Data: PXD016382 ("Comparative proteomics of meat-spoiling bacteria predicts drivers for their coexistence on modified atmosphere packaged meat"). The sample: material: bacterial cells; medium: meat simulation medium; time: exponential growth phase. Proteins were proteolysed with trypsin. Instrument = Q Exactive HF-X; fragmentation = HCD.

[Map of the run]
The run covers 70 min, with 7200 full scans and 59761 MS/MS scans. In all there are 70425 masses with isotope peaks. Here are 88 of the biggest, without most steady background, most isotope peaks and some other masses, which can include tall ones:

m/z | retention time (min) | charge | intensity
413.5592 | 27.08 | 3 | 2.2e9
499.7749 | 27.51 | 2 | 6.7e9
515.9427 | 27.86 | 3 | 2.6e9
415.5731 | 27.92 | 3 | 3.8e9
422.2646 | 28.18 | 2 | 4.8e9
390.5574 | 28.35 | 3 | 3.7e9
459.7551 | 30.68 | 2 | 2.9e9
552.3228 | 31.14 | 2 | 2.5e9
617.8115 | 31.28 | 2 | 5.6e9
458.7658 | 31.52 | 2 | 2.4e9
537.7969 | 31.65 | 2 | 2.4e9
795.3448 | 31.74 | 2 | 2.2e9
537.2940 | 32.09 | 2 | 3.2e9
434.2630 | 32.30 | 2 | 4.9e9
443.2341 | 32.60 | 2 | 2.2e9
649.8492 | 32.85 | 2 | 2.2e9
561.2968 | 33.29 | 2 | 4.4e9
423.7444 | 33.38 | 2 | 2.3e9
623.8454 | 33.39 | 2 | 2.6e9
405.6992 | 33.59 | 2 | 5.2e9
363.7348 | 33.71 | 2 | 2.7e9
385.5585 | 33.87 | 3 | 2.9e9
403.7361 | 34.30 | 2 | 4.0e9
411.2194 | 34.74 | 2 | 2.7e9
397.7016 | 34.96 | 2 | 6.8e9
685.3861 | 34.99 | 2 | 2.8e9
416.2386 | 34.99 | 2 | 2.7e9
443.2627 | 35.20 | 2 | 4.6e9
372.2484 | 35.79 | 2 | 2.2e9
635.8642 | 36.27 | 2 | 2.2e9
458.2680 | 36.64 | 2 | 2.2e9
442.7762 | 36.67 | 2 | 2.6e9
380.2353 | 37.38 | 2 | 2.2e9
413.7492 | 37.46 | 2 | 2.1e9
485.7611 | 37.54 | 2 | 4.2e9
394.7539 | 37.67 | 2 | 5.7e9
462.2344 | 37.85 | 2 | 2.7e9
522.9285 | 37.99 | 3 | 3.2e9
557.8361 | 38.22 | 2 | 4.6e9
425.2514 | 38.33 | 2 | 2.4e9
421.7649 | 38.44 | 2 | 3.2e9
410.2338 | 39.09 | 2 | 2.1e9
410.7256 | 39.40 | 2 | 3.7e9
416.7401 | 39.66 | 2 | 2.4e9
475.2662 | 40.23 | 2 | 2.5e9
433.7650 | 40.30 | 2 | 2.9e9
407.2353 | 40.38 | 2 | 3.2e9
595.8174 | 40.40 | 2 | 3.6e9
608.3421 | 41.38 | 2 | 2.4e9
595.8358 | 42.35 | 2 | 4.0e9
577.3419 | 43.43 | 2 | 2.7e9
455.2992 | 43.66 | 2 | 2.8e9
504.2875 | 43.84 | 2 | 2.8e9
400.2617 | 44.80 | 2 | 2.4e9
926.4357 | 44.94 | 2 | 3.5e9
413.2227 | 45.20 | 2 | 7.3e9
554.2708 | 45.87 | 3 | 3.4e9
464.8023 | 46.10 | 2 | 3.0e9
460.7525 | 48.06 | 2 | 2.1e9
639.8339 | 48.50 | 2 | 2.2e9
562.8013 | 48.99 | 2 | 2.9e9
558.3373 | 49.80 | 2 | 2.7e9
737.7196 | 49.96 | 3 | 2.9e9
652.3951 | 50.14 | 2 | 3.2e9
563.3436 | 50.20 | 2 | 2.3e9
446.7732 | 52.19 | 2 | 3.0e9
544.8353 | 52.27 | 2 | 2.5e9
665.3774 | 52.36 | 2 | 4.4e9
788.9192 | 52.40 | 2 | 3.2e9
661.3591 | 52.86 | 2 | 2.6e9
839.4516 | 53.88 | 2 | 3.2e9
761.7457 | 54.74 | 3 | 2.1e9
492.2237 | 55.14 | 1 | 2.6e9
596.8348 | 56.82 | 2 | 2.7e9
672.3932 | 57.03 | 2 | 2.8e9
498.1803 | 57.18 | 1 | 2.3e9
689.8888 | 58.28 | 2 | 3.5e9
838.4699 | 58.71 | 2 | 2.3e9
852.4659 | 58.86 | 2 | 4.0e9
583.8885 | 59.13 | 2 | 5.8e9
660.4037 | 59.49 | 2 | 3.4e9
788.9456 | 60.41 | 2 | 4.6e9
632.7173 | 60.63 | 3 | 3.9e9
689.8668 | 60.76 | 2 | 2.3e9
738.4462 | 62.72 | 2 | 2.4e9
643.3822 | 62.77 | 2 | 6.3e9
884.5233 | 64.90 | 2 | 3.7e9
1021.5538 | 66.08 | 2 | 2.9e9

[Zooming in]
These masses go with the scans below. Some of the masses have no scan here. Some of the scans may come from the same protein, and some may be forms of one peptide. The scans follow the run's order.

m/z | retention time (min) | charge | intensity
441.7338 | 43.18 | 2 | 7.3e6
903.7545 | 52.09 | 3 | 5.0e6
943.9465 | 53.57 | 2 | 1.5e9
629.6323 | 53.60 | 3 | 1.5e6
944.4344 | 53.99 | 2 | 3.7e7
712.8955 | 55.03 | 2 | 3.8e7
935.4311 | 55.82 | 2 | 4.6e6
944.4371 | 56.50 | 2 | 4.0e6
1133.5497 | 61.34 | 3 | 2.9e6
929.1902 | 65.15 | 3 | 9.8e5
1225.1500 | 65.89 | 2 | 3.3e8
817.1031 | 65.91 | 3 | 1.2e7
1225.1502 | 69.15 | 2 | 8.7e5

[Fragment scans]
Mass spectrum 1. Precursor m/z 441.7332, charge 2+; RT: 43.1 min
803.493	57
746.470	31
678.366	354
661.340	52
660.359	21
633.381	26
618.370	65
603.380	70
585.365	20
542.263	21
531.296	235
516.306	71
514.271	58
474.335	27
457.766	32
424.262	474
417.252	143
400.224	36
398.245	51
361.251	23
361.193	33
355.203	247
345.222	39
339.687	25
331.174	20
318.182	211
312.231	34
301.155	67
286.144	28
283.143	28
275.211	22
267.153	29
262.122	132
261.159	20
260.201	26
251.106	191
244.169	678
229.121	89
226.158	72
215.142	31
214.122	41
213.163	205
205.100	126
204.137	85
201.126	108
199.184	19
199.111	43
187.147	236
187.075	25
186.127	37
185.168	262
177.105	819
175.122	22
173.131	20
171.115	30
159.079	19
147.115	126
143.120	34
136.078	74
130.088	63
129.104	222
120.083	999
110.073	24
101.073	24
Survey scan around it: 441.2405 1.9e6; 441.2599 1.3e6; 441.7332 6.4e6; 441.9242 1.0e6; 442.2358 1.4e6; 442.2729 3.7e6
Ranked matches:
1) GFFNVNGK	99%
From: Glyceraldehyde-3-phosphate dehydrogenase (gap, A0A1D2K175)
Matched peaks:
  147.12 y1
  204.14 y2
  318.18 y3
  417.25 y4
  531.30 y5
  678.37 y6
  339.69 y6++
  205.10 b2
  129.10 y1-H2O
  130.09 y1-NH3
  186.13 y2-H2O
  301.16 y3-NH3
  400.22 y4-NH3
  514.27 y5-NH3
  661.34 y6-NH3
  331.17 y6-NH3++
  177.11 a2
  214.12 internal-NV
  262.12 internal-FN
  361.19 internal-FNV
  120.08 Imm-F

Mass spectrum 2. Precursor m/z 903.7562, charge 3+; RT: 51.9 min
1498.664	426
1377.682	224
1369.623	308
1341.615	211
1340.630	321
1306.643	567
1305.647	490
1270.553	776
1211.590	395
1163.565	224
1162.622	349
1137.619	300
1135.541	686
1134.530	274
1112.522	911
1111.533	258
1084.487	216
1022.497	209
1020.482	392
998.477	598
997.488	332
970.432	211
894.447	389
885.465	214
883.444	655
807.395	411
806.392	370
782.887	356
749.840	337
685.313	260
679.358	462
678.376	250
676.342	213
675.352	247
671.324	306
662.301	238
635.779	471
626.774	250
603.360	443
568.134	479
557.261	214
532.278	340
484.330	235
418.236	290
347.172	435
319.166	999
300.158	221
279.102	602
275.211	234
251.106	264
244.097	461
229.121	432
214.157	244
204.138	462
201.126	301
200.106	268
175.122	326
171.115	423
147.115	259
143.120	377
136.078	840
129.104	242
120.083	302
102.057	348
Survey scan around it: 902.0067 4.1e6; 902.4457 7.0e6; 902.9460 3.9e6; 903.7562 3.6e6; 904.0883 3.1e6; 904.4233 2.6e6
Ranked matches:
1) YDTTQGRFDGEVEVNDGFFNVN(+0.98)GK	99%
From: Glyceraldehyde-3-phosphate dehydrogenase (gap, A0A1D2K175)
Matched peaks:
  147.12 y1
  204.14 y2
  319.17 y3
  418.24 y4
  532.28 y5
  679.36 y6
  883.44 y8
  998.48 y9
  1112.52 y10
  1211.59 y11
  1340.63 y12
  1022.50 y18++
  279.10 b2
  1084.49 b9
  1270.55 b11
  635.78 b11++
  1369.62 b12
  685.31 b12++
  1498.66 b13
  749.84 b13++
  129.10 y1-H2O
  662.30 y12-NH3++
  626.77 b11-H2O++
  251.11 a2
  201.13 internal-EV-CO
  229.12 internal-EV
  102.06 Imm-E
  120.08 Imm-F
  136.08 Imm-Y

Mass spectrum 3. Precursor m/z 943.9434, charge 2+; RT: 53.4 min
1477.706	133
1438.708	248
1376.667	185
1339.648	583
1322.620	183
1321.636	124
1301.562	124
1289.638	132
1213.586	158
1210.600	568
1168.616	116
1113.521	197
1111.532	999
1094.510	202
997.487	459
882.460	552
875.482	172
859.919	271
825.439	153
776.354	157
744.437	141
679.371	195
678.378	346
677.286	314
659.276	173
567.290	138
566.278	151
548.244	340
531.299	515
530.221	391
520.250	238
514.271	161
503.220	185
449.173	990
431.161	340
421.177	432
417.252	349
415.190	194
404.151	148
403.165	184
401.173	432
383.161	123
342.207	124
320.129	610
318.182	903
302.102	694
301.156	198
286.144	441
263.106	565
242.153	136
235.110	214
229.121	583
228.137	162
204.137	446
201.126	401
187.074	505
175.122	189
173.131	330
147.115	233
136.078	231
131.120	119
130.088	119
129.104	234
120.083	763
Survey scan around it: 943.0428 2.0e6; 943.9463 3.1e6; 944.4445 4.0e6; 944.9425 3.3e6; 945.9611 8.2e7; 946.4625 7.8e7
Relative to scan 1, this peptide measures about 1004.42 Da heavier. The peaks in common include that scan's y1, y2, y3, y4 and y5.
Ranked matches:
1) FDGEVEVNDGFFNVNGK	99%
From: Glyceraldehyde-3-phosphate dehydrogenase (gap, A0A1D2K175)
Matched peaks:
  147.12 y1
  204.14 y2
  318.18 y3
  417.25 y4
  531.30 y5
  825.44 y7
  882.46 y8
  997.49 y9
  1111.53 y10
  1210.60 y11
  1339.65 y12
  1438.71 y13
  263.11 b2
  320.13 b3
  449.17 b4
  548.24 b5
  677.29 b6
  776.35 b7
  129.10 y1-H2O
  130.09 y1-NH3
  301.16 y3-NH3
  514.27 y5-NH3
  1094.51 y10-NH3
  1321.64 y12-H2O
  1322.62 y12-NH3
  431.16 b4-H2O
  659.28 b6-H2O
  235.11 a2
  421.18 a4
  520.25 a5
  187.07 internal-GE
  201.13 internal-EV-CO
  229.12 internal-EV
  286.14 internal-GEV
  302.10 internal-DGE
  401.17 internal-DGEV
  415.19 internal-GEVE
  120.08 Imm-F

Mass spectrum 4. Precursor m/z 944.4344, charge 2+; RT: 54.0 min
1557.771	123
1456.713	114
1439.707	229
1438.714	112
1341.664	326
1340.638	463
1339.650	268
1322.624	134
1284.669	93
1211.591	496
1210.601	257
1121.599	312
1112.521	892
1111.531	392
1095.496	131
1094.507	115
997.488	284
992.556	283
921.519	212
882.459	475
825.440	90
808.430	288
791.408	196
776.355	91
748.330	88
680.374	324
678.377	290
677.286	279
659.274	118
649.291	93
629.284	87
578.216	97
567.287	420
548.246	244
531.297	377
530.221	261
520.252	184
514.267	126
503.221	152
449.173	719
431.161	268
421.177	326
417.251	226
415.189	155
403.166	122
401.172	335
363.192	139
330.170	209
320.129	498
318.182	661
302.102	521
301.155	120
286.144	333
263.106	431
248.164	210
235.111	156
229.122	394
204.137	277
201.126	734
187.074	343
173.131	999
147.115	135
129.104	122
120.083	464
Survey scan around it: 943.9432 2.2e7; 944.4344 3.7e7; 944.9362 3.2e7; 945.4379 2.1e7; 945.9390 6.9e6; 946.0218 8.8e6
Relative to scan 3, the neutral mass is about 0.98 Da heavier. The peaks in common include scan 3's y1, y2, y3, y4, y5, y7, y8 and y9. Shifted by that mass: that scan's y10 to 1112.52, y11 to 1211.59, y12 to 1340.64, y13 to 1439.71.
Ranked matches:
1) FDGEVEVN(+0.98)DGFFNVNGK	95%
From: Glyceraldehyde-3-phosphate dehydrogenase (gap, A0A1D2K175)
Matched peaks:
  147.12 y1
  204.14 y2
  318.18 y3
  417.25 y4
  531.30 y5
  825.44 y7
  882.46 y8
  997.49 y9
  1112.52 y10
  1211.59 y11
  1340.64 y12
  1439.71 y13
  263.11 b2
  320.13 b3
  449.17 b4
  677.29 b6
  776.36 b7
  129.10 y1-H2O
  301.16 y3-NH3
  514.27 y5-NH3
  1094.51 y10-H2O
  1095.50 y10-NH3
  548.25 y10-NH3++
  1322.62 y12-H2O
  431.16 b4-H2O
  659.27 b6-H2O
  235.11 a2
  421.18 a4
  649.29 a6
  187.07 internal-GE
  201.13 internal-EV-CO
  229.12 internal-EV
  286.14 internal-GEV
  302.10 internal-DGE
  401.17 internal-DGEV
  415.19 internal-GEVE
  120.08 Imm-F

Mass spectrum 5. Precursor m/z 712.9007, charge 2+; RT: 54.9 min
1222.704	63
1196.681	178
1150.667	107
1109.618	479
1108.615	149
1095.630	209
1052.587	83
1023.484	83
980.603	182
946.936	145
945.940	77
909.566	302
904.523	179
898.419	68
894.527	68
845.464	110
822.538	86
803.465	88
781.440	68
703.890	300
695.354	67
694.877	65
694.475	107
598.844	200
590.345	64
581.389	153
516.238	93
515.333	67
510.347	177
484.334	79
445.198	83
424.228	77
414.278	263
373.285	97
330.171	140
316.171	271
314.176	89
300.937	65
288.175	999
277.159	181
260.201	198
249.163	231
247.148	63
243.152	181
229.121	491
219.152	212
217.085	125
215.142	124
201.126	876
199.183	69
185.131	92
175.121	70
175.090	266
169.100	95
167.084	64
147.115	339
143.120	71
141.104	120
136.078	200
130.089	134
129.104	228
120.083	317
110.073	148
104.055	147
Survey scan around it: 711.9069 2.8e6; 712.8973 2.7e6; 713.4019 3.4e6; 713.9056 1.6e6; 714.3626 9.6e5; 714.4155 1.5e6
Ranked matches:
1) DLTDASQLAHLLK	99%
From: Glyceraldehyde-3-phosphate dehydrogenase (gap, A0A1D2K175)
Matched peaks:
  147.12 y1
  260.20 y2
  373.29 y3
  510.35 y4
  581.39 y5
  694.48 y6
  822.54 y7
  909.57 y8
  980.60 y9
  1095.63 y10
  1196.68 y11
  598.84 y11++
  229.12 b2
  330.17 b3
  445.20 b4
  516.24 b5
  129.10 y1-H2O
  130.09 y1-NH3
  201.13 a2
  703.89 prec-H2O++
  110.07 Imm-H

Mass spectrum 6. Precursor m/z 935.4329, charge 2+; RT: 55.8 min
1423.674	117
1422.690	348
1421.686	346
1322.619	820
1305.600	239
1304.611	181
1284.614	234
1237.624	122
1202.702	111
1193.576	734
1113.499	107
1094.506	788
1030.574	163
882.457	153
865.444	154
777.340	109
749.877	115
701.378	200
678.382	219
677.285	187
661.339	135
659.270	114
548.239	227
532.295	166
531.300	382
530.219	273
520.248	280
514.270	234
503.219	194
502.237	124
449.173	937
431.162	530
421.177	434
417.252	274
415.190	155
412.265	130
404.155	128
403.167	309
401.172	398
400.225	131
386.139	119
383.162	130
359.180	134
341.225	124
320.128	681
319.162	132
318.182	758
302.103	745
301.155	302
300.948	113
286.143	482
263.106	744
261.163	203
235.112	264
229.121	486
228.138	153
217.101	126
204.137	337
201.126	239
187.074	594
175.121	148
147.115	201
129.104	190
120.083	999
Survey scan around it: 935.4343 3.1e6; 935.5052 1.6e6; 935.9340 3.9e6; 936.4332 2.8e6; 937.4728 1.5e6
Ranked matches:
1) FDGEVEVNDGFFN(-17.03)VNGK	40%
2) FDGEVEVN(-17.03)DGFFNVNGK	30%
Same sequence; the site is what is uncertain.
From: Glyceraldehyde-3-phosphate dehydrogenase (gap, A0A1D2K175), if the peptide is right
Matched peaks (top candidate):
  147.12 y1
  204.14 y2
  318.18 y3
  417.25 y4
  514.27 y5
  661.34 y6
  1094.51 y10
  1193.58 y11
  1322.62 y12
  1421.69 y13
  263.11 b2
  320.13 b3
  449.17 b4
  548.24 b5
  677.29 b6
  129.10 y1-H2O
  301.16 y3-NH3
  400.23 y4-NH3
  1304.61 y12-H2O
  1305.60 y12-NH3
  431.16 b4-H2O
  235.11 a2
  421.18 a4
  520.25 a5
  187.07 internal-GE
  201.13 internal-EV-CO
  229.12 internal-EV
  286.14 internal-GEV
  302.10 internal-DGE
  401.17 internal-DGEV
  415.19 internal-GEVE
  120.08 Imm-F
  1422.69 y13 13C

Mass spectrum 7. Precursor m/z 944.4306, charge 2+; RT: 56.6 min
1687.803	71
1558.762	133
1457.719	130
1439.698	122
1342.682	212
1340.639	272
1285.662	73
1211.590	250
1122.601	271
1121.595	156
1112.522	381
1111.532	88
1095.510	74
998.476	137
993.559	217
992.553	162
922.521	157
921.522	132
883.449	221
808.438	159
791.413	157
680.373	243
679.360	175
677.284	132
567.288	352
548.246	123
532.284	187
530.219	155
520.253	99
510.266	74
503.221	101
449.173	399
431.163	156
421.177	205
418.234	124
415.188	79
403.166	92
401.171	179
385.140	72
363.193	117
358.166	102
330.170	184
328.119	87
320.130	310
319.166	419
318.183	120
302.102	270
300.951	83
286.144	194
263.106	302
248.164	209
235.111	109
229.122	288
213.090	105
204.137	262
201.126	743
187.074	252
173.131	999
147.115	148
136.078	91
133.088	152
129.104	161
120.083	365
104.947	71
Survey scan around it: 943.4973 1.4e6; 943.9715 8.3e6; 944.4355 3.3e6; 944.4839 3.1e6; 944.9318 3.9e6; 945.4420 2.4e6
The same precursor as scan 4, but 3 min later. A modification may sit on another residue here, which would move the fragments between the two sites. The peaks in common include that scan's b4, b6, y1, y2, y10, y11, y12 and y13.
Ranked matches:
1) FDGEVEVNDGFFNVN(+0.98)GK	90%
From: Glyceraldehyde-3-phosphate dehydrogenase (gap, A0A1D2K175)
Matched peaks:
  147.12 y1
  204.14 y2
  319.17 y3
  418.23 y4
  532.28 y5
  679.36 y6
  883.45 y8
  998.48 y9
  1112.52 y10
  1211.59 y11
  1340.64 y12
  1439.70 y13
  263.11 b2
  320.13 b3
  449.17 b4
  548.25 b5
  677.28 b6
  129.10 y1-H2O
  431.16 b4-H2O
  235.11 a2
  421.18 a4
  286.14 internal-GEV
  302.10 internal-DGE
  358.17 internal-EVE
  401.17 internal-DGEV
  415.19 internal-GEVE
  120.08 Imm-F

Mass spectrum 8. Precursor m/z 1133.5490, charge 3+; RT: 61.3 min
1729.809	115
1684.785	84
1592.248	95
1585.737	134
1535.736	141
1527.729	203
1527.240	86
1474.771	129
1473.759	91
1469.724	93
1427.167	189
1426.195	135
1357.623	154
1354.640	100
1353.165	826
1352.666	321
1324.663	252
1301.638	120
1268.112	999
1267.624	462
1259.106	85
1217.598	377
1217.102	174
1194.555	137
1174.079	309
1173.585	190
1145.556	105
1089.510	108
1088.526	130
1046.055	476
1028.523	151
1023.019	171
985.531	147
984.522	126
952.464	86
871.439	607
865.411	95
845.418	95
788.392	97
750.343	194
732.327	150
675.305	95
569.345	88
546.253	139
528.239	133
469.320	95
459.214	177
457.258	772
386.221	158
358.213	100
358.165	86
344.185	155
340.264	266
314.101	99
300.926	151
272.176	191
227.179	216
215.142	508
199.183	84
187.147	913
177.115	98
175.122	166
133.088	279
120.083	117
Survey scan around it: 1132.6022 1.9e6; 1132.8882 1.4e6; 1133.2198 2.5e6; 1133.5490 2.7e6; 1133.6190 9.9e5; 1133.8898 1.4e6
Ranked matches:
1) TLDDSFGITSGLM(+15.99)TTIH(+57.02)AYTGDQNTLDAPNR	40%
From: a variant or close relative of Glyceraldehyde-3-phosphate dehydrogenase (gap, A0A1D2K175), if the peptide is right
Matched peaks:
  175.12 y1
  386.22 y3
  457.26 y4
  1028.52 y9
  1301.64 y12
  1535.74 y14
  1729.81 y15
  865.41 y15++
  215.14 b2
  1354.64 b13
  1357.62 b25++
  187.15 a2
  120.08 Imm-F

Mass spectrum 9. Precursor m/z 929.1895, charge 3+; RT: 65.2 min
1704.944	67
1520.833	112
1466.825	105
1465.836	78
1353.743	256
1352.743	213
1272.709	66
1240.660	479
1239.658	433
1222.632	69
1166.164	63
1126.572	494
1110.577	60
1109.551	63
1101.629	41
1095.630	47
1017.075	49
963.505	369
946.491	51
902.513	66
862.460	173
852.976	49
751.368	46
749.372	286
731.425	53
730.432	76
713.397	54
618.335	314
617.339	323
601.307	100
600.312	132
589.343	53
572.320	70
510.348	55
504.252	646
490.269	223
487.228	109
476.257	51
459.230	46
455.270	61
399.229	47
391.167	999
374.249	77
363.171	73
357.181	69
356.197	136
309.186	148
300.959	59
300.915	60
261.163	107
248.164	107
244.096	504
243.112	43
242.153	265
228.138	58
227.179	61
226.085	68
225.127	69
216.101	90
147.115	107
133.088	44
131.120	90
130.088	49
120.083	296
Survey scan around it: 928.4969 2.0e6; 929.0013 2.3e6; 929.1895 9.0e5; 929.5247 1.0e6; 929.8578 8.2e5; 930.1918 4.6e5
Ranked matches:
1) IQNVEGLEVVAIND(-18.01)LTDASQLAHLLK	20%
2) IQNVEGLEVVAINDLT(-18.01)DASQLAHLLK	15%
Same sequence; the site is what is uncertain.
From: Glyceraldehyde-3-phosphate dehydrogenase (gap, A0A1D2K175), if the peptide is right
Matched peaks (top candidate):
  147.12 y1
  510.35 y4
  1095.63 y10
  1520.83 y14
  1704.94 y16
  852.98 y16++
  902.51 y17++
  1101.63 y21++
  1166.16 y22++
  1272.71 y24++
  242.15 b2
  356.20 b3
  455.27 b4
  130.09 y1-NH3
  225.13 b2-NH3

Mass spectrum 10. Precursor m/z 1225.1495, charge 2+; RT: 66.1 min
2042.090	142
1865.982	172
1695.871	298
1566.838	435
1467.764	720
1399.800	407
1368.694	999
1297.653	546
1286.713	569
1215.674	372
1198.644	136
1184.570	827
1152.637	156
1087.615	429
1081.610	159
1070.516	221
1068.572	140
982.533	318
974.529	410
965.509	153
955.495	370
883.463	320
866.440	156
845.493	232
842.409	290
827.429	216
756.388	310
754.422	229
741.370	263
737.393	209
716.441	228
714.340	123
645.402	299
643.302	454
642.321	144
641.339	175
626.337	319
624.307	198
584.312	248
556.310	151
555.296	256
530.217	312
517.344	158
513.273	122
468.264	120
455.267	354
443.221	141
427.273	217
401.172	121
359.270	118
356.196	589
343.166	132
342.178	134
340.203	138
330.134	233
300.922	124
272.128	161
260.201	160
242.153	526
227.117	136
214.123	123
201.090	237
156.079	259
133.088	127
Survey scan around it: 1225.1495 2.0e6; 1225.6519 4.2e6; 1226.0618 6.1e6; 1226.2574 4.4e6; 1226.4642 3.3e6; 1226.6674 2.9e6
Ranked matches:
1) IQNVEGLEVVAINDLTDASQLAH	99%
From: Glyceraldehyde-3-phosphate dehydrogenase (gap, A0A1D2K175)
Matched peaks:
  156.08 y1
  227.12 y2
  340.20 y3
  468.26 y4
  555.30 y5
  626.34 y6
  741.37 y7
  842.41 y8
  955.50 y9
  1070.52 y10
  1184.57 y11
  1297.65 y12
  1368.69 y13
  1467.76 y14
  1566.84 y15
  1695.87 y16
  1865.98 y18
  242.15 b2
  356.20 b3
  455.27 b4
  584.31 b5
  641.34 b6
  754.42 b7
  883.46 b8
  982.53 b9
  1081.61 b10
  1152.64 b11
  624.31 b6-NH3
  737.39 b7-NH3
  866.44 b8-NH3
  965.51 b9-NH3
  427.27 a4
  214.12 internal-NV
  343.17 internal-NVE

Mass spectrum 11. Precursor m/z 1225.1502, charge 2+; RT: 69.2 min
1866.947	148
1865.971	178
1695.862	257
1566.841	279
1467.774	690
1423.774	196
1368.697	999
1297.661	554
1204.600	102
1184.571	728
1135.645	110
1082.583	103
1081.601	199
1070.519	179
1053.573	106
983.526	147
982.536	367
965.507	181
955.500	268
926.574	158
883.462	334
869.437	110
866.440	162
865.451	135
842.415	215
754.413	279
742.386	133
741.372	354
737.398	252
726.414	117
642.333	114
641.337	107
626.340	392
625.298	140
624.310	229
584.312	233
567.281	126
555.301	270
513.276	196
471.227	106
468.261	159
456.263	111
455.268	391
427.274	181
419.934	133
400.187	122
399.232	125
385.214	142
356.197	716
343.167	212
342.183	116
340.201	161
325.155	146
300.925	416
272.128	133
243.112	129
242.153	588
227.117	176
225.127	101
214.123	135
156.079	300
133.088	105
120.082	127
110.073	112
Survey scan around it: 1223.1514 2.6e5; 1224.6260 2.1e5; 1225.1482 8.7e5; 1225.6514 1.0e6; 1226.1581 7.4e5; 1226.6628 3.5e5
The same precursor as scan 10, but 3 min later. The peaks in common include scan 10's y10, y11, y12, y13, y14, y15, y16 and y18.
Ranked matches:
1) IQNVEGLEVVAINDLTDASQLAH	99%
From: Glyceraldehyde-3-phosphate dehydrogenase (gap, A0A1D2K175)
Matched peaks:
  156.08 y1
  227.12 y2
  340.20 y3
  468.26 y4
  555.30 y5
  626.34 y6
  741.37 y7
  842.42 y8
  955.50 y9
  1070.52 y10
  1184.57 y11
  1297.66 y12
  1368.70 y13
  1467.77 y14
  1566.84 y15
  1695.86 y16
  1865.97 y18
  242.15 b2
  356.20 b3
  455.27 b4
  584.31 b5
  641.34 b6
  754.41 b7
  883.46 b8
  982.54 b9
  1081.60 b10
  225.13 b2-NH3
  567.28 b5-NH3
  624.31 b6-NH3
  737.40 b7-NH3
  865.45 b8-H2O
  866.44 b8-NH3
  965.51 b9-NH3
  427.27 a4
  214.12 internal-NV
  243.11 internal-QN
  325.16 internal-NVE-H2O
  342.18 internal-QNV
  343.17 internal-NVE
  399.23 internal-VEGL
  400.19 internal-NVEG
  471.23 internal-QNVE
  110.07 Imm-H

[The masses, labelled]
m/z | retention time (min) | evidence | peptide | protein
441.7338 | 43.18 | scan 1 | GFFNVNGK | gap
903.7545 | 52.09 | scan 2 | YDTTQGRFDGEVEVNDGFFNVN(+0.98)GK | gap
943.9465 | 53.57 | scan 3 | FDGEVEVNDGFFNVNGK | gap
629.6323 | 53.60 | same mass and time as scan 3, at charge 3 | FDGEVEVNDGFFNVNGK | gap
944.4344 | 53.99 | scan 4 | FDGEVEVN(+0.98)DGFFNVNGK | gap
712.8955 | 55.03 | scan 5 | DLTDASQLAHLLK | gap
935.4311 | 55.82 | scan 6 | FDGEVEVNDGFFN(-17.03)VNGK (only a guess) | gap, if the peptide is right
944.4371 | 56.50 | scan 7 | FDGEVEVNDGFFNVN(+0.98)GK | gap
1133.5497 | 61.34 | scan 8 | TLDDSFGITSGLM(+15.99)TTIH(+57.02)AYTGDQNTLDAPNR (only a guess) | a variant or close relative of gap, if the peptide is right
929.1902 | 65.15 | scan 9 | IQNVEGLEVVAIND(-18.01)LTDASQLAHLLK (only a guess) | gap, if the peptide is right
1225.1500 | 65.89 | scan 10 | IQNVEGLEVVAINDLTDASQLAH | gap
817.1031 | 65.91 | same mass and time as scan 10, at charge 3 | IQNVEGLEVVAINDLTDASQLAH | gap
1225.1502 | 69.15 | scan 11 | IQNVEGLEVVAINDLTDASQLAH | gap

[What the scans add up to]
- Scans 1, 2, 3, 4, 5, 7, 10 and 11: 5 peptides of Glyceraldehyde-3-phosphate dehydrogenase (gap, A0A1D2K175). These scans cover residues 21-70 of its 338 residues. Scans 6, 8 and 9 may belong here too.